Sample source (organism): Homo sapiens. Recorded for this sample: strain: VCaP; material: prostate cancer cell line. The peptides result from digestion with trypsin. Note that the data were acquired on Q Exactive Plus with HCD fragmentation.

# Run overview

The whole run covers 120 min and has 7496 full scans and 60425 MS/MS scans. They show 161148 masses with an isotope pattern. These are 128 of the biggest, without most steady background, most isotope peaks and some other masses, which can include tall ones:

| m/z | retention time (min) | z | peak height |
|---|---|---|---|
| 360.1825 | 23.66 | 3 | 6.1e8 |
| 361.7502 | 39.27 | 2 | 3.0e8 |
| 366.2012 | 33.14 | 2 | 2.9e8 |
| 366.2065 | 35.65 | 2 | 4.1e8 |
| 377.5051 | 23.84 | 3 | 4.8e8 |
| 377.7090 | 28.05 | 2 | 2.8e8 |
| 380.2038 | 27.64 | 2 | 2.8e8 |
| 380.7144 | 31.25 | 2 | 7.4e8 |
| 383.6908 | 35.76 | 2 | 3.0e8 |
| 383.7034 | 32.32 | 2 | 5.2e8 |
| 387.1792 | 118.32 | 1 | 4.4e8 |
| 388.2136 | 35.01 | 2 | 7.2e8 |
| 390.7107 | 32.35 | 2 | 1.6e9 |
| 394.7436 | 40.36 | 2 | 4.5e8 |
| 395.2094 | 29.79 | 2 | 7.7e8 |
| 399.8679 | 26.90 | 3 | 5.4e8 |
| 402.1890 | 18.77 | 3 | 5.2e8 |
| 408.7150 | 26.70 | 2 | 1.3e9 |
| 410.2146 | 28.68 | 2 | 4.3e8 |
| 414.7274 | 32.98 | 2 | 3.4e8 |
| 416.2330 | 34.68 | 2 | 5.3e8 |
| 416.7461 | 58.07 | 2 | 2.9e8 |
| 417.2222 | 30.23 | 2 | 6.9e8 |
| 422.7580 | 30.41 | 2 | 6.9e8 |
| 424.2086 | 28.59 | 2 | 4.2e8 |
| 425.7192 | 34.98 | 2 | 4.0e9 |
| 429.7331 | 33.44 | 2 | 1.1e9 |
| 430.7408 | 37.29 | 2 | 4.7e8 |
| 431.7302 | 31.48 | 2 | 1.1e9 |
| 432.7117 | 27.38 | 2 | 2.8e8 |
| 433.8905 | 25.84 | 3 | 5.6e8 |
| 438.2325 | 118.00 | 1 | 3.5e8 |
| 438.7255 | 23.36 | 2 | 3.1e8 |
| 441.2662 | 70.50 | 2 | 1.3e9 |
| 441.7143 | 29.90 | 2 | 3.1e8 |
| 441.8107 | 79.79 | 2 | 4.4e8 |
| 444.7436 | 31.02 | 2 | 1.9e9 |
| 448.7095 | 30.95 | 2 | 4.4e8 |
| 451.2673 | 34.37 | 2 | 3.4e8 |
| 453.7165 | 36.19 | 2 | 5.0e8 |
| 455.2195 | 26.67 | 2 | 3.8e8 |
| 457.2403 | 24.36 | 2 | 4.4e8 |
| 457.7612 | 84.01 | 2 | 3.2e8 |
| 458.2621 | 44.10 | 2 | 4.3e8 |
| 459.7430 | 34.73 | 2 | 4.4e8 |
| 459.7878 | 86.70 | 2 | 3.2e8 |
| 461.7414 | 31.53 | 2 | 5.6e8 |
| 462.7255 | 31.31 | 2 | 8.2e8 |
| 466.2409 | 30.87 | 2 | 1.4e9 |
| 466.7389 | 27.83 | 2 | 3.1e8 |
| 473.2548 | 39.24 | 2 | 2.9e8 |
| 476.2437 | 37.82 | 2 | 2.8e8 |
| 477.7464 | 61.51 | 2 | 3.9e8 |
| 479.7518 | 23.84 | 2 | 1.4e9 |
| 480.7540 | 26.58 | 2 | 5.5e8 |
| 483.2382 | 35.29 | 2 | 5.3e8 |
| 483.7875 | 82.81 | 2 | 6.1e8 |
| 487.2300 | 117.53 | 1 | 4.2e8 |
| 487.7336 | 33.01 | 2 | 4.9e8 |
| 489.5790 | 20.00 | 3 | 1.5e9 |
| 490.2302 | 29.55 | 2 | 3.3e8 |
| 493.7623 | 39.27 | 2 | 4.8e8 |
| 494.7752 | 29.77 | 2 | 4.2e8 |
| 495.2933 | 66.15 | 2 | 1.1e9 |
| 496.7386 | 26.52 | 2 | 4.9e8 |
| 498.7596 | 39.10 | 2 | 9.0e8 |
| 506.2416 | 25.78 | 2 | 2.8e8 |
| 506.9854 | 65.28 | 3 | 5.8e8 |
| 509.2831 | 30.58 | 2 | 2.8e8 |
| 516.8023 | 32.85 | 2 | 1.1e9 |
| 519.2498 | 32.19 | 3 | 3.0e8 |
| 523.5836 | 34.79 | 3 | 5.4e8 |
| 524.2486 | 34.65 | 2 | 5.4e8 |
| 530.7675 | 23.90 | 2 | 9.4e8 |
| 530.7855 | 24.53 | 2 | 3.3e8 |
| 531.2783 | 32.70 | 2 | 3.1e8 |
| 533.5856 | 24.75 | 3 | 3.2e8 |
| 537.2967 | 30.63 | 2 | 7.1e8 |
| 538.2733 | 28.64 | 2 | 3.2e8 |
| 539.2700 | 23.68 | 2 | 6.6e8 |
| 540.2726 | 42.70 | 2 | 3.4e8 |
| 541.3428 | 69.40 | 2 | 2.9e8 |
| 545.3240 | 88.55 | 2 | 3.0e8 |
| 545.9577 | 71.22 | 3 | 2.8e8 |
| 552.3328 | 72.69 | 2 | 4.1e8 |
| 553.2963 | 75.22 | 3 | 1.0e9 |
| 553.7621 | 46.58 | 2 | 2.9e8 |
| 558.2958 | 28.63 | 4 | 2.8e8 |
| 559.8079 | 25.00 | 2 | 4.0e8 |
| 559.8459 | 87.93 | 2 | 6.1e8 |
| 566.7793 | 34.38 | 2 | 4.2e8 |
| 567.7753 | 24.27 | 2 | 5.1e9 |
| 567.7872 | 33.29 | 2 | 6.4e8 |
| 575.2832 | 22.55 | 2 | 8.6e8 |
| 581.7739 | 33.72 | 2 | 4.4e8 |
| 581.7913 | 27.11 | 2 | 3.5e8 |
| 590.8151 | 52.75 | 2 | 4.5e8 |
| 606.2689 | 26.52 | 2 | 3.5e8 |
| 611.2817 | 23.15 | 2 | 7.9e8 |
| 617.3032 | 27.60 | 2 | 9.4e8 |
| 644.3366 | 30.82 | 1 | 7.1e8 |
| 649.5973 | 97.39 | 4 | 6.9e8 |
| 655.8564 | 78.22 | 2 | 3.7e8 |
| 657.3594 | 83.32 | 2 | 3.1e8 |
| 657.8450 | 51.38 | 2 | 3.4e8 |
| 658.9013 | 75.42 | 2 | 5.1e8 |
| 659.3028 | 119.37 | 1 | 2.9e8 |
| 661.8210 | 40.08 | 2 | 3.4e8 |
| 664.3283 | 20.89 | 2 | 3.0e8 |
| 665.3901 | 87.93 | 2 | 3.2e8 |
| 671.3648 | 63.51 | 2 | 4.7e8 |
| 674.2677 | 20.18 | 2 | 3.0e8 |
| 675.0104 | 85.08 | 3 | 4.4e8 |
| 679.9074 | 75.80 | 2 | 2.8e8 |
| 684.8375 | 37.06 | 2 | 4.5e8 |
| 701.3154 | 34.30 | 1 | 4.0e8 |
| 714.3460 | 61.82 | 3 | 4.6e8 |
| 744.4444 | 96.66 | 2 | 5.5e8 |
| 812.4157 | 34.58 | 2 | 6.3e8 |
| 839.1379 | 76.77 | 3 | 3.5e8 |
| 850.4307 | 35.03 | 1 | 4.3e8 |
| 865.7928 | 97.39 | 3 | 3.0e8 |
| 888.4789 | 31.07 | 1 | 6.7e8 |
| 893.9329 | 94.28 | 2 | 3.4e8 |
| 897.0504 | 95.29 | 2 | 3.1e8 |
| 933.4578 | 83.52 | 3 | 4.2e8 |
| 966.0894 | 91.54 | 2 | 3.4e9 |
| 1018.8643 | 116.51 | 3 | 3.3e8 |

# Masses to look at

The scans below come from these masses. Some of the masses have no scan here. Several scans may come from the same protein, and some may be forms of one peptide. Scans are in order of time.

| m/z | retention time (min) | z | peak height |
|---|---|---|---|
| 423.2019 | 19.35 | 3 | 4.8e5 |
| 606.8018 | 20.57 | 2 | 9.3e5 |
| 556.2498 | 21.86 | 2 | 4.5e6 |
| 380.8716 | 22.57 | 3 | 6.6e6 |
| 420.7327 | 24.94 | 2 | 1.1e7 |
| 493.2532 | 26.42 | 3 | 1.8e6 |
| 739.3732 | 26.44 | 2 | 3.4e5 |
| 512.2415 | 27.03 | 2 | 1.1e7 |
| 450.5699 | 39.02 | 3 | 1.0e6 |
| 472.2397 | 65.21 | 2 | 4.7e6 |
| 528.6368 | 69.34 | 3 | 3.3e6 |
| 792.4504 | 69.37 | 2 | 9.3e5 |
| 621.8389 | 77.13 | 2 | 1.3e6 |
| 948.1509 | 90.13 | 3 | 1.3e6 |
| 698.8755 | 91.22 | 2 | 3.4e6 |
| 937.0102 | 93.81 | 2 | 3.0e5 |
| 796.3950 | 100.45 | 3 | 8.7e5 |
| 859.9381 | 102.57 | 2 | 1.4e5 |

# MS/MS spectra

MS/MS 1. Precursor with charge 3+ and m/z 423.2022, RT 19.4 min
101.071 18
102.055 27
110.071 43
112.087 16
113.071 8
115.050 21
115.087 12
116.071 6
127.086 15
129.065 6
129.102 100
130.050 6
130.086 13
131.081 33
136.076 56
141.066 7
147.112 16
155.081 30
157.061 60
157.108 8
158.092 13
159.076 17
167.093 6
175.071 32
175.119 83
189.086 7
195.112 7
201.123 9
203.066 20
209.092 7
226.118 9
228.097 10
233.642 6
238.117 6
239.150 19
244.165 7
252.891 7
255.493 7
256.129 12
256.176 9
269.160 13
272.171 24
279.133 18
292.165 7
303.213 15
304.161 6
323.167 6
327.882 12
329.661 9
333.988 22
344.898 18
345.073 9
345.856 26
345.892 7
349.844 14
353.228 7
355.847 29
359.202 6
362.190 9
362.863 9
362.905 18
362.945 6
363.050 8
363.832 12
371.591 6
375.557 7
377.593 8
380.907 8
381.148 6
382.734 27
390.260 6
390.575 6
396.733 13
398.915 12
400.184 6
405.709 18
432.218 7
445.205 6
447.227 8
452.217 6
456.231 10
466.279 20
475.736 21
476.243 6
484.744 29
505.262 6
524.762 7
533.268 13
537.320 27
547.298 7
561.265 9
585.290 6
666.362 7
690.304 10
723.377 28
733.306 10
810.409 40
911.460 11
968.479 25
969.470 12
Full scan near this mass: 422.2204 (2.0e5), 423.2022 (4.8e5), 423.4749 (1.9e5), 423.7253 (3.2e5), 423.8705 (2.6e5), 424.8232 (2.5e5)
Match: SDPGTSGEAYKR, probability 0.99
Protein: Presenilin-associated rhomboid-like protein, mitochondrial (PARL, Q9H300)
Labelled peaks: E immonium (102.055), R-17 immonium (112.087), Y immonium (136.076), y1-18 (157.108), y1-17 (158.092), a2 (175.071), y1 (175.119), b2 (203.066), y3(2+) (233.642), internal-PGT-18 (238.117), internal-PGT (256.129), y4(2+) (269.160), y2 (303.213), y10(3+) (355.847), y6(2+) (362.190), internal-PGTSG (400.184), y7(2+) (405.709), y8-18(2+) (447.227), y8(2+) (456.231), y3 (466.279), y9-18(2+) (475.736), y9(2+) (484.744), y10-17(2+) (524.762), y10(2+) (533.268), y4 (537.320), y5 (666.362), y6 (723.377), y7 (810.409), y8 (911.460), y9 (968.479)
Probably mixed in: VRPPQEEQER (3+), giving b2 (256.176), y2 (304.161), b3 (353.228), y3 (432.218), y4 (561.265), y5 (690.304)

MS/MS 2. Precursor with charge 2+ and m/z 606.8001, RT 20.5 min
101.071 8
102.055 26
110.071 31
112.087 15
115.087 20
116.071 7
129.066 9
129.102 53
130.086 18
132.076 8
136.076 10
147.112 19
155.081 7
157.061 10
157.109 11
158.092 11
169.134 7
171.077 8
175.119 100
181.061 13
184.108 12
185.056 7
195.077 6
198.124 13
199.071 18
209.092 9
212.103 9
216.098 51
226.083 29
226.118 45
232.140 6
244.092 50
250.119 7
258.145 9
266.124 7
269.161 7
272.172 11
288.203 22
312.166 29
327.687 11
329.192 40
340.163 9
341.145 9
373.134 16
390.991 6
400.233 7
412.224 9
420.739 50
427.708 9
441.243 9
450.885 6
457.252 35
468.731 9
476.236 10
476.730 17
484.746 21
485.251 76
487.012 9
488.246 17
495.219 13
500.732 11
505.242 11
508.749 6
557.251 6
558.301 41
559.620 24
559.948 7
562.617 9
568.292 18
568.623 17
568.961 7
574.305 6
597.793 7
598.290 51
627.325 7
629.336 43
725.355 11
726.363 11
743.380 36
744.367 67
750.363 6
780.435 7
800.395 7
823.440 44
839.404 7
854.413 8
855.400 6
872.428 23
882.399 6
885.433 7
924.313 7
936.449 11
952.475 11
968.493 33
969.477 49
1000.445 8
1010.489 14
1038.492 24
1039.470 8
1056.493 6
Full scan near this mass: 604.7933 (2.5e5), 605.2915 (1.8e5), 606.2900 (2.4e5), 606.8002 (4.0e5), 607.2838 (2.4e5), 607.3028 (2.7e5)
Match: NEPQNATGAPGR with an M+1 precursor, probability 0.85; something unlisted, probability 0.15
Protein: Ras-related protein Rab-5C (RAB5C, P51148)
Labelled peaks: Q immonium (101.071), E immonium (102.055), R-17 immonium (112.087), y1-18 (157.109), y1-17 (158.092), y1 (175.119), a2 (216.098), b2-18 (226.083), internal-GAP (226.118), y2 (232.140), b2 (244.092), y3-17 (312.166), y3 (329.192), internal-PQN (340.163), b3 (341.145), y4 (400.233), y9-17(2+) (427.708), y5 (457.252), y10-17(2+) (476.236), y10(2+) (484.746), y10(2+) isotope (485.251), y6 (558.301), y7 (629.336), y8 (743.380), y9-17 (854.413), y10 (968.493)

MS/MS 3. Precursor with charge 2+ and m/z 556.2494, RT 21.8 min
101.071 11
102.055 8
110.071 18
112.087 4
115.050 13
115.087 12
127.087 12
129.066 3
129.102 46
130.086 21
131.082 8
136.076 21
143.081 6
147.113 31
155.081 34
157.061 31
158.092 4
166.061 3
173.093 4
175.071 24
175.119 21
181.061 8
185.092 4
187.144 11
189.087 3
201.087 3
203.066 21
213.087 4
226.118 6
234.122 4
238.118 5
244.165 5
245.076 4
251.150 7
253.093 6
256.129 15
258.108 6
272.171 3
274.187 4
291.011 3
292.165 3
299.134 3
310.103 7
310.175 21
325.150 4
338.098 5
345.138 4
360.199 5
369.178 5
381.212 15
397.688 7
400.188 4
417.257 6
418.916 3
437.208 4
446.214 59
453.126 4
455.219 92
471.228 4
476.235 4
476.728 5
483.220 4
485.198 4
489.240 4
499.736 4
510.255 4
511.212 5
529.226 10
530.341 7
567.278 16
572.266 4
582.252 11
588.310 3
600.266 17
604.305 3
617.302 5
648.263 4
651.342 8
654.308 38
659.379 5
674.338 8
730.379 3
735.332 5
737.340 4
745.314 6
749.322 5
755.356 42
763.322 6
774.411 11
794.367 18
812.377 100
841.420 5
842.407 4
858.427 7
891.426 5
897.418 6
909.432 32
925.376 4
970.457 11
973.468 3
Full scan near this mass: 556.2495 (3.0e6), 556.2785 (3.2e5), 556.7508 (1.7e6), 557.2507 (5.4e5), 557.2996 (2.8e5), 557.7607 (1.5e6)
Compared with scan 1, the neutral mass is about 156.10 Da lighter. Recurring here: scan 1's b2. Shifted by that mass: scan 1's y2 to 147.113 (y1 here), y3 to 310.175 (y2 here), y4 to 381.212 (y3 here), y5 to 510.255 (y4 here), y6 to 567.278 (y5 here).
Match: SDPGTSGEAYK, probability 0.99
Protein: Presenilin-associated rhomboid-like protein, mitochondrial (PARL, Q9H300)
Labelled peaks: E immonium (102.055), internal-PG-28 (127.087), y1-18 (129.102), y1-17 (130.086), Y immonium (136.076), y1 (147.113), internal-PG (155.081), internal-EA-28 (173.093), a2 (175.071), internal-DP-28 (185.092), internal-TS (189.087), internal-EA (201.087), b2 (203.066), internal-DP (213.087), internal-PGT-18 (238.118), internal-PGT (256.129), internal-GEA (258.108), y2-18 (292.165), y2 (310.175), internal-SGEA (345.138), y7-18(2+) (369.178), y3 (381.212), y8-18(2+) (397.688), y9-18(2+) (446.214), y9(2+) (455.219), y4 (510.255), internal-PGTSGE (529.226), y5 (567.278), y6 (654.308), y7-18 (737.340), y7 (755.356), y8-18 (794.367), y8 (812.377), y9-18 (891.426), y9 (909.432)

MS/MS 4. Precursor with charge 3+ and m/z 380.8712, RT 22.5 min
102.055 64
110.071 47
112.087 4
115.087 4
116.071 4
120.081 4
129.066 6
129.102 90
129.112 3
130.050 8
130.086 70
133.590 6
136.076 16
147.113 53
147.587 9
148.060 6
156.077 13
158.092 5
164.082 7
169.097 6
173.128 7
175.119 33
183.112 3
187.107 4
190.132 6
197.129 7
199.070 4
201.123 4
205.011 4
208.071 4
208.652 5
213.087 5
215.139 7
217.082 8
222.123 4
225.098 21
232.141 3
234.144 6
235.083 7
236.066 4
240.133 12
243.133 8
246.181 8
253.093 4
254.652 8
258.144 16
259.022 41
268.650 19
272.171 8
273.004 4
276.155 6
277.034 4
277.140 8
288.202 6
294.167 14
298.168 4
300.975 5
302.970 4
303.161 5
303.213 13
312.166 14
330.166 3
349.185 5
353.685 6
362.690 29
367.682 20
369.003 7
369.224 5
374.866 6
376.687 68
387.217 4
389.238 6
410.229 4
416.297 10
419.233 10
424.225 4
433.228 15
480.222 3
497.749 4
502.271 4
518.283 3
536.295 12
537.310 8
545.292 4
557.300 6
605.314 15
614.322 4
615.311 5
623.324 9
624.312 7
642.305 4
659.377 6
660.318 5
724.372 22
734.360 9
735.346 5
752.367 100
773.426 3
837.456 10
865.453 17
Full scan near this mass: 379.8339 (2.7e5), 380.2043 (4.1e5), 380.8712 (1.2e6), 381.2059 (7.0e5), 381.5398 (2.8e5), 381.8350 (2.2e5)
Match: HRIESELEK, probability 0.99
Protein: IQ motif and SEC7 domain-containing protein 1 (IQSEC1, Q6DN90)
Labelled peaks: E immonium (102.055), H immonium (110.071), R-17 immonium (112.087), y1-18 (129.102), R immonium (129.112), y1-17 (130.086), y1 (147.113), b2(2+) (147.587), internal-ES-18 (199.070), internal-IE-28 (215.139), internal-ES (217.082), internal-IE (243.133), y2-18 (258.144), b4(2+) (268.650), y2 (276.155), b2-17 (277.140), b2 (294.167), y5(2+) (303.161), b5(2+) (312.166), internal-IES (330.166), y6(2+) (367.682), precursor-18(3+) (374.866), b6(2+) (376.687), y3 (389.238), y7(2+) (424.225), b7(2+) (433.228), b8(2+) (497.749), y8(2+) (502.271), y4 (518.283), b4 (536.295), y5 (605.314), b5 (623.324), a6 (724.372), y6 (734.360), b6-17 (735.346), b6 (752.367), a7 (837.456), b7 (865.453)

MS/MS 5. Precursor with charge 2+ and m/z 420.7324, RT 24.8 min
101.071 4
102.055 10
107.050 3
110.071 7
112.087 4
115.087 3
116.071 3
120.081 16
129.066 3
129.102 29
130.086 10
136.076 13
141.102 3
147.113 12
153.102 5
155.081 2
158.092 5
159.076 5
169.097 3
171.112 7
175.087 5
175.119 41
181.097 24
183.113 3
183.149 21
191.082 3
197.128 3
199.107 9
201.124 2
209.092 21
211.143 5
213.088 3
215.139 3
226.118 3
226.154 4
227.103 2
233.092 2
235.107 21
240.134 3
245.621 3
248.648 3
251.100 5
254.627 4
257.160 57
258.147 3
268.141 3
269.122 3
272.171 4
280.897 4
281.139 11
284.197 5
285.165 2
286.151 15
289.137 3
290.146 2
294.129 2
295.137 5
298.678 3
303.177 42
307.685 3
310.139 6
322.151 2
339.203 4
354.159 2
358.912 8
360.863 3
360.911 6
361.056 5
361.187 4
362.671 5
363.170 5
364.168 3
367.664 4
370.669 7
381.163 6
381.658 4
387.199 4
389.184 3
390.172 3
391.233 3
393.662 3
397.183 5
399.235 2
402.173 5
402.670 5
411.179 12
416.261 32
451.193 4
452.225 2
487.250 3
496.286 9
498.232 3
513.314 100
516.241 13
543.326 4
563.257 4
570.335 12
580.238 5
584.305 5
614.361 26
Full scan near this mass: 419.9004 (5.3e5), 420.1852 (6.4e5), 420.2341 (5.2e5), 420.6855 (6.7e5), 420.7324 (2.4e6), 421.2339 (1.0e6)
Match: EPTPIQR, probability 0.99
Protein: Probable ATP-dependent RNA helicase DDX23 (DDX23, Q9BUQ8)
Labelled peaks: Q immonium (101.071), a1 (102.055), R-17 immonium (112.087), y1-17 (158.092), y1 (175.119), internal-PI-28 (183.149), a2 (199.107), b2-18 (209.092), internal-PI (211.143), b2 (227.103), y4-17(2+) (248.648), y4(2+) (257.160), y2-18 (285.165), y2-17 (286.151), y5-18(2+) (298.678), y2 (303.177), y5(2+) (307.685), b3-18 (310.139), internal-PIQ (339.203), y3-17 (399.235), y3 (416.261), y4-17 (496.286), y4 (513.314), y5 (614.361)

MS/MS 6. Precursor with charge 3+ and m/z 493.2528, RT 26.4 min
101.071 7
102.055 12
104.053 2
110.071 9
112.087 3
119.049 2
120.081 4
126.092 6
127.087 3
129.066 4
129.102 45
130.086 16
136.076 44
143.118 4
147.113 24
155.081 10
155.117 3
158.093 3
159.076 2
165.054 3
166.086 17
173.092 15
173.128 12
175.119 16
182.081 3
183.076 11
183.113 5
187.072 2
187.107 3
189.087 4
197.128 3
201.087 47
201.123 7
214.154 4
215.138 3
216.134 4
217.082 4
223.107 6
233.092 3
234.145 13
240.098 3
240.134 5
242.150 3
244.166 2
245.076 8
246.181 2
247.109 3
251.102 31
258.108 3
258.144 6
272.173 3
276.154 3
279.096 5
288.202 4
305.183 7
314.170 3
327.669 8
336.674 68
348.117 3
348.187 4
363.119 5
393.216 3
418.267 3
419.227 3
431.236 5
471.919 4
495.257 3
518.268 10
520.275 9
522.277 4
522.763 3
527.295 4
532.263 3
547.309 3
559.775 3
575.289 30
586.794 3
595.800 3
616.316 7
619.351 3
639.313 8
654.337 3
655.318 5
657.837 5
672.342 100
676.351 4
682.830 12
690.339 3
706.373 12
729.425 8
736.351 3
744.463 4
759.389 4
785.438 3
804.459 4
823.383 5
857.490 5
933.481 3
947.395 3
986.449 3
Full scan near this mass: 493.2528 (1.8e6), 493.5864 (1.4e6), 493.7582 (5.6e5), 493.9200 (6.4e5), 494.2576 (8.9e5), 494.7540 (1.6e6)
Match: LSSEQEKEEIASK, probability 0.99
Protein: Kinesin-like protein KIF20B (KIF20B, Q96Q89)
Labelled peaks: Q immonium (101.071), E immonium (102.055), y1-18 (129.102), y1-17 (130.086), y1 (147.113), a2 (173.128), b2-18 (183.113), b2 (201.123), y2-18 (216.134), y2 (234.145), y3 (305.183), y4 (418.267), y9-18(2+) (522.277), y9-17(2+) (522.763), y5 (547.309), y10-18(2+) (586.794), y10(2+) (595.800), y11(2+) (639.313), y6 (676.351), y12(2+) (682.830), y8 (933.481)
Probably mixed in: EALPGSGQAR (2+), giving y1 (175.119), b2 (201.087), b3 (314.170), y4 (431.236), y5 (518.268), y6 (575.289), y7 (672.342)

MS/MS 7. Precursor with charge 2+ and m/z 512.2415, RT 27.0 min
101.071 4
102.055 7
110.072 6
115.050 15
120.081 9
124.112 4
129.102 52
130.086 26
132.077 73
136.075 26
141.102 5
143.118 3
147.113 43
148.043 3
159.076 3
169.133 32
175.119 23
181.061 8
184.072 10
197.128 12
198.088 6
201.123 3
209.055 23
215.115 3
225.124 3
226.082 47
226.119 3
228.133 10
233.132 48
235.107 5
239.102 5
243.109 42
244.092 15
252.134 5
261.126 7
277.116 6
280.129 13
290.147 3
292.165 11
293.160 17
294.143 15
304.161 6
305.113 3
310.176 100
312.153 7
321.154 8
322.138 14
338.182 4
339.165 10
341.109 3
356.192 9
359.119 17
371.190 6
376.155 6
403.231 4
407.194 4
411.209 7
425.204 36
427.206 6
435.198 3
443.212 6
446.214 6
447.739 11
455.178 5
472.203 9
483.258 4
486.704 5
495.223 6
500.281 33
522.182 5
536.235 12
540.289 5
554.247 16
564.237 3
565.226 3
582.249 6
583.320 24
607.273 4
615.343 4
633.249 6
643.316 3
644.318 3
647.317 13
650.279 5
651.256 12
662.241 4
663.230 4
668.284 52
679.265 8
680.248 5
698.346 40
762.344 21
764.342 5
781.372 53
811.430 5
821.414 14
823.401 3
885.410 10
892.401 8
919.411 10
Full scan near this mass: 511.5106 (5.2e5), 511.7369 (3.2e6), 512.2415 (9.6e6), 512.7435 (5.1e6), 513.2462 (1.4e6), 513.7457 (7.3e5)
Match: NQLNEDYK, probability 0.99
Protein: Ubiquitin carboxyl-terminal hydrolase 48 (USP48, Q86UV5)
Labelled peaks: Q immonium (101.071), E immonium (102.055), y1-18 (129.102), y1-17 (130.086), Y immonium (136.075), y1 (147.113), a2 (215.115), b2-17 (226.082), b2 (243.109), y2-18 (292.165), y2 (310.176), b3-18 (338.182), b3-17 (339.165), internal-NED-18 (341.109), b3 (356.192), internal-NED (359.119), y3-18 (407.194), y3 (425.204), y7-18(2+) (446.214), internal-LNED (472.203), internal-NEDY (522.182), y4-18 (536.235), y4 (554.247), b5-17 (582.249), y5-18 (650.279), y5-17 (651.256), y5 (668.284), y6-17 (764.342), y6 (781.372), y7-17 (892.401)

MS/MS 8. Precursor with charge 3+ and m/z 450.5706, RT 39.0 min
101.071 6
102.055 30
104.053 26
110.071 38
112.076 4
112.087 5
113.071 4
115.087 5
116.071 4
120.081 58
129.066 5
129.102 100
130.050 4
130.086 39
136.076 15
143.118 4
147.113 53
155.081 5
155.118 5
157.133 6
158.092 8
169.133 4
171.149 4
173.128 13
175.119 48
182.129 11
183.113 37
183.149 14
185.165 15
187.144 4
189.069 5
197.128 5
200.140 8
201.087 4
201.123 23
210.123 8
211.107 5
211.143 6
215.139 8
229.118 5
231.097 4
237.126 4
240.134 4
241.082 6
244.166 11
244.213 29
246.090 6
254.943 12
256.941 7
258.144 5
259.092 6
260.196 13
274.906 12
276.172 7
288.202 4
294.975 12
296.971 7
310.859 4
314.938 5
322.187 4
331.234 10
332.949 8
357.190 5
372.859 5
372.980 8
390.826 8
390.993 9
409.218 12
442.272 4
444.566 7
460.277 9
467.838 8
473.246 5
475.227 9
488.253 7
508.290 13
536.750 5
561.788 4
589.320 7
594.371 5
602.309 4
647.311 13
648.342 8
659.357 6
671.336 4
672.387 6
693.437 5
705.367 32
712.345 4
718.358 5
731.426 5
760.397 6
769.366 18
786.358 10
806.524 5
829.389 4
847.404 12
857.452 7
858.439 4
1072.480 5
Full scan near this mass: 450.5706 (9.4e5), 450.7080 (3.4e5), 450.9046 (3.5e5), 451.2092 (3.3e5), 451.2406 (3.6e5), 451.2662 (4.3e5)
Match: QVFKEEEEAIK, probability 0.99
Protein: E3 ubiquitin-protein ligase MYCBP2 (MYCBP2, O75592)
Labelled peaks: a1 (101.071), E immonium (102.055), F immonium (120.081), y1-18 (129.102), y1-17 (130.086), y1 (147.113), a2 (200.140), b2-18 (210.123), b2-17 (211.107), y2 (260.196), y3 (331.234), b3-18 (357.190), precursor-18(3+) (444.566), y4 (460.277), y8(2+) (488.253), b9-18(2+) (536.750), y9(2+) (561.788), y5 (589.320), y6 (718.358), y7-18 (829.389), y7 (847.404)

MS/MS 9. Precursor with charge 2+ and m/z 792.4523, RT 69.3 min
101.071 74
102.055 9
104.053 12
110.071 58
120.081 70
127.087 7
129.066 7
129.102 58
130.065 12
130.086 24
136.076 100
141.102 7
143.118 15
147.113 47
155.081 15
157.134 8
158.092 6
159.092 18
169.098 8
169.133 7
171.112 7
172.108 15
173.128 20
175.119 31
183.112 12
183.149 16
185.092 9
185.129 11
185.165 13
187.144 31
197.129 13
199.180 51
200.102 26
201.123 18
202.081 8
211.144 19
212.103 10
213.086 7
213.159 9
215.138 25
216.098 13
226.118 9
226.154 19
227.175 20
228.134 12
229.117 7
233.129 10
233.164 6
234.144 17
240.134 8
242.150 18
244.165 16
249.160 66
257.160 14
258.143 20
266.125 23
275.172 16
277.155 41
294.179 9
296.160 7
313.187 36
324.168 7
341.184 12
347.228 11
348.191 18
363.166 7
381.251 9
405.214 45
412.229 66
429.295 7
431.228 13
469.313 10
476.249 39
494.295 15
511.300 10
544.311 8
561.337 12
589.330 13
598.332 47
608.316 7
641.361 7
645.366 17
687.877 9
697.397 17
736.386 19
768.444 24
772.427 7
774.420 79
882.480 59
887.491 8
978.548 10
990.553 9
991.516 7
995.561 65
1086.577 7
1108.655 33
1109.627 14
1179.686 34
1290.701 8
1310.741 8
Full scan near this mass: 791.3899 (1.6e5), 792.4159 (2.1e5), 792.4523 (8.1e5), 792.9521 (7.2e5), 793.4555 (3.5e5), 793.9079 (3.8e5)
Match: YLQALLNAVSVHQK, probability 0.99
Protein: Myotubularin-related protein 13 (SBF2, Q86WG5)
Labelled peaks: Q immonium (101.071), H immonium (110.071), y1-18 (129.102), y1-17 (130.086), Y immonium (136.076), internal-AV-28 (143.118), y1 (147.113), internal-AL-28 (157.134), internal-AV (171.112), internal-QA-28 (172.108), internal-AL (185.129), internal-LL-28 (199.180), internal-QA (200.102), internal-LL (227.175), internal-LN (228.134), internal-LQ (242.150), a2 (249.160), y2-18 (257.160), y2-17 (258.143), internal-HQ (266.125), y2 (275.172), b2 (277.155), internal-LQA (313.187), internal-SVH (324.168), b3 (405.214), y3 (412.229), b4 (476.249), y4 (511.300), a5 (561.337), b5 (589.330), y5 (598.332), y12-18(2+) (645.366), y6 (697.397), y7 (768.444), y8 (882.480), b8 (887.491), y9-17 (978.548), y9 (995.561), y10 (1108.655), y11 (1179.686), y12-17 (1290.701)

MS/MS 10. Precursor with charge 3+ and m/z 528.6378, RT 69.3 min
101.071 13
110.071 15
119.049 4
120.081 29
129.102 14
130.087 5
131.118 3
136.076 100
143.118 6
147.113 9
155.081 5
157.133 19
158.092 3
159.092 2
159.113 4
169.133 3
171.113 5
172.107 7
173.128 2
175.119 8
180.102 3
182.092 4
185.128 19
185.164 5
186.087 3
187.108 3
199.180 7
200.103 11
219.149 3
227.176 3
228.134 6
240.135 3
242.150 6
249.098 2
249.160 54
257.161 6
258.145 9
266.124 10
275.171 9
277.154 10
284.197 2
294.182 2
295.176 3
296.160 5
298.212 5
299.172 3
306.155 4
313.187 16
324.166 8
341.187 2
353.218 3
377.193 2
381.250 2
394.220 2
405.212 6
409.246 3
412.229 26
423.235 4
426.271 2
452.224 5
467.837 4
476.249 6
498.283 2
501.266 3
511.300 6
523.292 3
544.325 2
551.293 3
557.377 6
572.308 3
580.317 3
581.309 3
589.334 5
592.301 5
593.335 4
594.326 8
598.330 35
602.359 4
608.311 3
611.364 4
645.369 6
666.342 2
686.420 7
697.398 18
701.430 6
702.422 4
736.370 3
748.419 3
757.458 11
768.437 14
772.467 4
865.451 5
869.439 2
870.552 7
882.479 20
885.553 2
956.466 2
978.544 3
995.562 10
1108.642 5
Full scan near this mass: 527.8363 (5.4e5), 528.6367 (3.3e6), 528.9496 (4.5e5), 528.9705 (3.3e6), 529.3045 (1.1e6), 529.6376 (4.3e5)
The same neutral mass as scan 9, at another charge and at about the same time. The peaks in common include scan 9's y3, y4, y5, y6, y7, y8, y9 and y10.
Match: YLQALLNAVSVHQK, probability 0.99
Protein: Myotubularin-related protein 13 (SBF2, Q86WG5)
Labelled peaks: Q immonium (101.071), H immonium (110.071), y1-18 (129.102), y1-17 (130.087), Y immonium (136.076), internal-AV-28 (143.118), y1 (147.113), internal-NA-28 (158.092), internal-VS-28 (159.113), internal-AV (171.113), internal-QA-28 (172.107), internal-NA (186.087), internal-VS (187.108), internal-LL-28 (199.180), internal-QA (200.103), internal-LL (227.176), internal-LN (228.134), internal-LQ (242.150), a2 (249.160), y2-18 (257.161), y2-17 (258.145), internal-HQ (266.124), y2 (275.171), b2 (277.154), internal-LNA (299.172), internal-SVH-18 (306.155), internal-LQA (313.187), internal-SVH (324.166), y3-18 (394.220), b3 (405.212), y3 (412.229), internal-VSVH (423.235), internal-LQAL (426.271), internal-SVHQ (452.224), b4 (476.249), y9(2+) (498.283), y4 (511.300), b5-17 (572.308), y5-18 (580.317), y5-17 (581.309), b5 (589.334), y5 (598.330), y12-18(2+) (645.369), y6 (697.398), b6 (702.422), y7 (768.437), y8-17 (865.451), y8 (882.479), y9-17 (978.544), y9 (995.562), y10 (1108.642)
Probably mixed in: ALLAEGVILR (2+), giving y1 (175.119), b2 (185.128), b3 (298.212), y5 (557.377), y6 (686.420), y7 (757.458)

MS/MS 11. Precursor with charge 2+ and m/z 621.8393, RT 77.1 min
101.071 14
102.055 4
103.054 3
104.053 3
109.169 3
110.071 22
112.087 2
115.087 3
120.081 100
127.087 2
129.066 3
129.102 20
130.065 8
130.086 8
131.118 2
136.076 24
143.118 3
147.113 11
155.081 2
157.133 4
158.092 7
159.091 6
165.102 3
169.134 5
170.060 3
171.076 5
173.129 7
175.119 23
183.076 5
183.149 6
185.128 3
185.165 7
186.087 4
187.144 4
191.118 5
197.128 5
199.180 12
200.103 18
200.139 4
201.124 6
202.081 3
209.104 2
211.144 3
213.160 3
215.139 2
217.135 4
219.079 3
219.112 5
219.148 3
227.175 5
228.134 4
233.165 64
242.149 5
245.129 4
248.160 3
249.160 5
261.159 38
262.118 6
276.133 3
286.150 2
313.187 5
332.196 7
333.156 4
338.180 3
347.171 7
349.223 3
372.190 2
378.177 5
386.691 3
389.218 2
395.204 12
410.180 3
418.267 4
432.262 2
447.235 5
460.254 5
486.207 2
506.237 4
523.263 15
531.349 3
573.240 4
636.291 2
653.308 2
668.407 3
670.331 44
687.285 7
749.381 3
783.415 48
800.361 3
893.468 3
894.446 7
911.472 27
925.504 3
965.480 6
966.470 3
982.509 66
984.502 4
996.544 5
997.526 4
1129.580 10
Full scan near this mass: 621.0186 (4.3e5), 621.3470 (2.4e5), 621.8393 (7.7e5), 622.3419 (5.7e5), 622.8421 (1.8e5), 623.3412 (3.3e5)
Match: LFAQLFQGYR, probability 0.99
Protein: Myotubularin-related protein 13 (SBF2, Q86WG5)
Labelled peaks: Q immonium (101.071), R-17 immonium (112.087), F immonium (120.081), Y immonium (136.076), y1-17 (158.092), y1 (175.119), internal-QG (186.087), internal-FA-28 (191.118), internal-AQ (200.103), internal-FA (219.112), a2 (233.165), internal-QL (242.149), b2 (261.159), internal-FQ (276.133), internal-AQL (313.187), b3 (332.196), internal-FQG (333.156), y2 (338.180), internal-FAQ (347.171), y3-17 (378.177), internal-QLF (389.218), y3 (395.204), a4 (432.262), b4 (460.254), y4-17 (506.237), y4 (523.263), y5-17 (653.308), y5 (670.331), y6 (783.415), y7-17 (894.446), y7 (911.472), y8-17 (965.480), y8 (982.509), y9 (1129.580)
Probably mixed in: SNAHYNLQNAFNLAEQHLGLTK (4+), giving y1 (147.113), b2 (202.081), y2 (248.160), b4 (410.180), y4 (418.267), y5 (531.349), b5 (573.240), y6 (668.407), b6 (687.285), y8 (925.504), y9 (996.544)

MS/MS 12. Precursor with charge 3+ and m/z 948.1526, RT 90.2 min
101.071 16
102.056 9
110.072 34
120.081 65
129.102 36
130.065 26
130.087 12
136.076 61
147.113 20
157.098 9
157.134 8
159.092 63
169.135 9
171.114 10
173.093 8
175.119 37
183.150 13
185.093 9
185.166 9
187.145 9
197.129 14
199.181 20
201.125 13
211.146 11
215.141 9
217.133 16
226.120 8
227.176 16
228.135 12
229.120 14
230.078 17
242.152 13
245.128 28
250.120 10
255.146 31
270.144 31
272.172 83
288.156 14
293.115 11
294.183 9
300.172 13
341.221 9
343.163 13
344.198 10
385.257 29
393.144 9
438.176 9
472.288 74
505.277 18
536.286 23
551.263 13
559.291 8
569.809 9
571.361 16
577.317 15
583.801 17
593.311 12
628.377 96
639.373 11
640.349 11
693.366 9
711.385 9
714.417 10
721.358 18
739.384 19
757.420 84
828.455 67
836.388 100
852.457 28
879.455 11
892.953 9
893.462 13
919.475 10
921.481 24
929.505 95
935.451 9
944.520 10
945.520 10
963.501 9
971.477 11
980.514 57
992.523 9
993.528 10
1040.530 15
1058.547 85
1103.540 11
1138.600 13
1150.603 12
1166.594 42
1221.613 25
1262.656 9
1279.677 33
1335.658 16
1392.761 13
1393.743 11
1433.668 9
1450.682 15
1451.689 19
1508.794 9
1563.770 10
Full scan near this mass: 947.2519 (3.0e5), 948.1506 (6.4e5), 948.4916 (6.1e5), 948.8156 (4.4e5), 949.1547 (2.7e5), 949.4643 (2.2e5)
Match: SSLLNSHLQWLLDNYETAEGVSLPR, probability 0.99
Protein: Transcription factor RFX3 (RFX3, P48380)
Labelled peaks: Q immonium (101.071), E immonium (102.056), H immonium (110.072), internal-GV-28 (129.102), Y immonium (136.076), internal-GV (157.098), W immonium (159.092), internal-TA (173.093), y1 (175.119), internal-LP-28 (183.150), internal-LL-28 (199.181), internal-SL (201.125), internal-LP (211.146), internal-LL (227.176), y4-17(2+) (228.135), internal-LD (229.120), internal-DN (230.078), internal-LQ (242.152), y2-17 (255.146), b3-18 (270.144), y2 (272.172), b3 (288.156), internal-YE (293.115), internal-WL (300.172), internal-LLN (341.221), internal-LDN (343.163), y3 (385.257), y4 (472.288), y5 (571.361), b10(2+) (583.801), y6 (628.377), b11(2+) (640.349), b7-18 (721.358), y7 (757.420), y8 (828.455), b8 (852.457), b15(2+) (892.953), b15(2+) isotope (893.462), y9 (929.505), b9 (980.514), y10-18 (1040.530), y10 (1058.547), a10 (1138.600), b10 (1166.594), y11 (1221.613), b11-17 (1262.656), b11 (1279.677), y12 (1335.658), b12 (1392.761), y13-17 (1433.668), y13 (1450.682), y13 isotope (1451.689), y14 (1563.770)

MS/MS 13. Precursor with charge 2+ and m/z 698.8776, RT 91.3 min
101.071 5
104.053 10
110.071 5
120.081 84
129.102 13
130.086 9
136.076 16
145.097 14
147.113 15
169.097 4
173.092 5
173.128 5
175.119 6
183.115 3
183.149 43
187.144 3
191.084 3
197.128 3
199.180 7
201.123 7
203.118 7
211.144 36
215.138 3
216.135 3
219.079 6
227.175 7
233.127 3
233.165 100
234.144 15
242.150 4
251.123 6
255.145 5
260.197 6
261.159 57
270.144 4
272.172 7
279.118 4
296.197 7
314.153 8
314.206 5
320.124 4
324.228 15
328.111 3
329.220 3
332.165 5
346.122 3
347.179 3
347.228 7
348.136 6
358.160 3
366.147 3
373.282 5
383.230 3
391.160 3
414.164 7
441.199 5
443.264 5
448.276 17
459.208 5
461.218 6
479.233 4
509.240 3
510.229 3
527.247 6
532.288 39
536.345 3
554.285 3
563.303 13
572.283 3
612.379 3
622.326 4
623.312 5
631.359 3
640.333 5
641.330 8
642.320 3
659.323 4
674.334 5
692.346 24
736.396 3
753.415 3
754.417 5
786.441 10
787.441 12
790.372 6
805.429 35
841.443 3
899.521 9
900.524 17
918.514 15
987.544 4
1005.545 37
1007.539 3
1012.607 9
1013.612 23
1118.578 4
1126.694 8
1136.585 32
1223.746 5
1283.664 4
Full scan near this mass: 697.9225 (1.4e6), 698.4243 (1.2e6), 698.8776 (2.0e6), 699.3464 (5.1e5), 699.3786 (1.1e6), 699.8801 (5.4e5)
Match: LFMSLLEDTLSK, probability 0.99
Protein: Ubiquitin carboxyl-terminal hydrolase 48 (USP48, Q86UV5)
Labelled peaks: M immonium (104.053), F immonium (120.081), y1-18 (129.102), y1-17 (130.086), y1 (147.113), internal-SL-28 (173.128), internal-TL-28 (187.144), internal-MS-28 (191.084), internal-TL-18 (197.128), internal-LL-28 (199.180), internal-SL (201.123), internal-TL (215.138), y2-18 (216.135), internal-MS (219.079), internal-LL (227.175), a2 (233.165), y2 (234.144), internal-FM-28 (251.123), b2 (261.159), internal-FM (279.118), internal-SLL-18 (296.197), internal-MSL-18 (314.153), internal-SLL (314.206), internal-EDT-18 (328.111), y3-18 (329.220), internal-MSL (332.165), internal-EDT (346.122), y3 (347.228), internal-FMS-18 (348.136), internal-LED (358.160), internal-FMS (366.147), y4 (448.276), internal-LEDT (459.208), b4-18 (461.218), b4 (479.233), y5 (563.303), y6-18 (674.334), y6 (692.346), y7 (805.429), y8 (918.514), y9-18 (987.544), y9 (1005.545), y10-18 (1118.578), y10 (1136.585), y11 (1283.664)
Probably mixed in: TAPLLLSYYLIK (2+), giving b2 (173.092), y2 (260.197), b3 (270.144), y3 (373.282), b4 (383.230), y4 (536.345), y6 (786.441), y7 (899.521), y8 (1012.607)

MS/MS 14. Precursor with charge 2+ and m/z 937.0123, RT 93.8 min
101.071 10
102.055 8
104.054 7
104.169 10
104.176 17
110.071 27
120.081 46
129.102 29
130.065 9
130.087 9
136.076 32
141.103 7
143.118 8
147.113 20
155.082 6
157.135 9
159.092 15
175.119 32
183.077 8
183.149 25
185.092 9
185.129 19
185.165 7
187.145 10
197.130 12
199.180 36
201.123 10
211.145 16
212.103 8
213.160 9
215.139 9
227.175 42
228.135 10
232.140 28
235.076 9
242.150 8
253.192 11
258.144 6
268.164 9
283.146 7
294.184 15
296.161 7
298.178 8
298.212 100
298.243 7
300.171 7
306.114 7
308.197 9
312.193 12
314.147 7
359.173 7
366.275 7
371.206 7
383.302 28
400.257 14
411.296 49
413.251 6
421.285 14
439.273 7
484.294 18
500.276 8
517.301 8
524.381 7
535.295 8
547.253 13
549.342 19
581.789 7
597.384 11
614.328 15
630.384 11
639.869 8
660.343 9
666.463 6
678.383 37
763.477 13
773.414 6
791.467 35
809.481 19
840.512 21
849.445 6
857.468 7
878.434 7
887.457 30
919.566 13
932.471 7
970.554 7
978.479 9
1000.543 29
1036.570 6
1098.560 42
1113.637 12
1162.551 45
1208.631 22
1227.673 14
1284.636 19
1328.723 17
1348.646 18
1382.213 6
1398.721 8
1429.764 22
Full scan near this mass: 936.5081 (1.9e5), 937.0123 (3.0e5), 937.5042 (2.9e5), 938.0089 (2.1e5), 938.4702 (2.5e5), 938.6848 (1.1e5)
Match: LIALIWPSEWQM[Oxidation]IQK with an M+1 precursor, probability 0.99
Protein: Ubiquitin carboxyl-terminal hydrolase 48 (USP48, Q86UV5)
Labelled peaks: Q immonium (101.071), E immonium (102.055), M immonium (104.054), y1-18 (129.102), y1-17 (130.087), y1 (147.113), W immonium (159.092), a2 (199.180), b2 (227.175), y2-17 (258.144), b3 (298.212), a4 (383.302), b4 (411.296), internal-ALIW (484.294), b5 (524.381), y4 (535.295), y9(2+) (581.789), y6 (849.445), y7 (978.479), y9-64 (1098.560), y9 (1162.551), y10-64 (1284.636), y10 (1348.646)

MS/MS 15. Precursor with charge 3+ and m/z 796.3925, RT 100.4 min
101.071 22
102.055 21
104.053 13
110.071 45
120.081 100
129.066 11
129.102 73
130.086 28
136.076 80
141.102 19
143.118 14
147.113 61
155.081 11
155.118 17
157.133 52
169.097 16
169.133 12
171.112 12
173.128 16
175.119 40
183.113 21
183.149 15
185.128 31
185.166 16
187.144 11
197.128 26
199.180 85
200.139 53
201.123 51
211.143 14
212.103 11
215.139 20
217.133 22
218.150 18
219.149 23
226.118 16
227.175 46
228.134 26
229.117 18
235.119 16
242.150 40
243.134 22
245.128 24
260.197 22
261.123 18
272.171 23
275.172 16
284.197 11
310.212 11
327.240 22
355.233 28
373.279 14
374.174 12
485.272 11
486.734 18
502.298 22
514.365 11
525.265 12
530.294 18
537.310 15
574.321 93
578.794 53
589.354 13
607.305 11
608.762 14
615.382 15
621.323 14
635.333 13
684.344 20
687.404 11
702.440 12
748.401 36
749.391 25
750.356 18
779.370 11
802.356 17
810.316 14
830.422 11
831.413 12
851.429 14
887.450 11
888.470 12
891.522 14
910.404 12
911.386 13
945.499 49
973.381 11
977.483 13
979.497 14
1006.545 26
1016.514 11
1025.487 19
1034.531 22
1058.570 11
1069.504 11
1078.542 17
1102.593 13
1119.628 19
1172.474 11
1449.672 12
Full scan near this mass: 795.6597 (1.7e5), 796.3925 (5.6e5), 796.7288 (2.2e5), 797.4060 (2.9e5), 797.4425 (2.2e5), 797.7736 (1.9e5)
Match: LTRWGSQGNRTPSPNSNEQQK with an M+2 precursor, probability 0.25; ELAEQLFKN[Deamidated]ENPNPHMAFQK with an M+1 precursor, probability 0.05; ELAEQLFKNENPNPHMAFQK with an M+2 precursor, probability 0.05; something unlisted, probability 0.65
Labelled peaks for the first candidate: Q immonium (101.071), E immonium (102.055), y1-18 (129.102), y1-17 (130.086), y1 (147.113), a2 (187.144), b2-18 (197.128), b2 (215.139), y2 (275.172), b10(2+) (578.794), b6-17 (684.344), y13(2+) (750.356)

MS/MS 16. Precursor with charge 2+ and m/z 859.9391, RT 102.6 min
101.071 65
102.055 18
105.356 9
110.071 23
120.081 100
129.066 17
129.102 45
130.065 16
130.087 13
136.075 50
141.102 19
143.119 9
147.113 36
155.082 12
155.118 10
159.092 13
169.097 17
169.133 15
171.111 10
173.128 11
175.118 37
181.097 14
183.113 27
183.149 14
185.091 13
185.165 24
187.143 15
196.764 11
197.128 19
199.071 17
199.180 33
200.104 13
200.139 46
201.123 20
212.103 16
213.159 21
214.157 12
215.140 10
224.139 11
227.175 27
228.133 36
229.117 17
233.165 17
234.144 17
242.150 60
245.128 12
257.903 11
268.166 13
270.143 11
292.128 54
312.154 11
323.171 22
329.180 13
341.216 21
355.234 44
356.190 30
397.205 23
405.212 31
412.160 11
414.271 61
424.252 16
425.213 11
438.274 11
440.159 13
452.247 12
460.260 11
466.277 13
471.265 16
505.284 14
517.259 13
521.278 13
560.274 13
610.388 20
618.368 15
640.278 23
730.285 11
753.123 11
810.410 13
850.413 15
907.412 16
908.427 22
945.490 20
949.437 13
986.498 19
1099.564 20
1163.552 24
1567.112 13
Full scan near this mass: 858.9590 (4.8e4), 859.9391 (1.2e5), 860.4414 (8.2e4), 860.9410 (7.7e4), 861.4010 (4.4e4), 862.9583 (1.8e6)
Match: NLQSLITLM[Oxidation]EYYSK, probability 0.99
Protein: Protein virilizer homolog (VIRMA, Q69YN4)
Labelled peaks: Q immonium (101.071), E immonium (102.055), y1-18 (129.102), y1-17 (130.087), Y immonium (136.075), y1 (147.113), a2 (200.139), b2 (228.133), y2 (234.144), b3 (356.190), y3 (397.205), b4-18 (425.213), y4 (560.274), y7 (949.437), y9-64 (1099.564), y9 (1163.552)

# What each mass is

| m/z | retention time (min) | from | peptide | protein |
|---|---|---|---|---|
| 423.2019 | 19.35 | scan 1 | SDPGTSGEAYKR | PARL |
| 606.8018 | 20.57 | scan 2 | NEPQNATGAPGR with an M+1 precursor | RAB5C |
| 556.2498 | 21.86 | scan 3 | SDPGTSGEAYK | PARL |
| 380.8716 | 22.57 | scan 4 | HRIESELEK | IQSEC1 |
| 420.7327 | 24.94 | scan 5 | EPTPIQR | DDX23 |
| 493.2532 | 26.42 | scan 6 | LSSEQEKEEIASK | KIF20B |
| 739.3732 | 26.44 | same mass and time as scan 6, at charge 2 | LSSEQEKEEIASK | KIF20B |
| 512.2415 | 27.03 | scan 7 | NQLNEDYK | USP48 |
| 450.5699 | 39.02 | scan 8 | QVFKEEEEAIK | MYCBP2 |
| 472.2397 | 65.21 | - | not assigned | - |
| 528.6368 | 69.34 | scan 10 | YLQALLNAVSVHQK | SBF2 |
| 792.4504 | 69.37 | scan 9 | YLQALLNAVSVHQK | SBF2 |
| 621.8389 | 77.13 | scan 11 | LFAQLFQGYR | SBF2 |
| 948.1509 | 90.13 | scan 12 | SSLLNSHLQWLLDNYETAEGVSLPR | RFX3 |
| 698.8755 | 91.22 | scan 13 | LFMSLLEDTLSK | USP48 |
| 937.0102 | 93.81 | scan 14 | LIALIWPSEWQM[Oxidation]IQK with an M+1 precursor | USP48 |
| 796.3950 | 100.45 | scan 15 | LTRWGSQGNRTPSPNSNEQQK with an M+2 precursor (only a guess) | - |
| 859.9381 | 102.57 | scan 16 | NLQSLITLM[Oxidation]EYYSK | VIRMA |

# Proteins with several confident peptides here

- Scans 1 and 3: 2 peptides of Presenilin-associated rhomboid-like protein, mitochondrial (PARL, Q9H300). These scans cover residues 65-76 of its 379 residues.
- Scans 7, 13 and 14: 3 peptides of Ubiquitin carboxyl-terminal hydrolase 48 (USP48, Q86UV5). These scans cover residues 188-199, 569-576 and 795-809 of its 1035 residues.
- Scans 9, 10 and 11: 2 peptides of Myotubularin-related protein 13 (SBF2, Q86WG5). These scans cover residues 362-371 and 1234-1247 of its 1849 residues.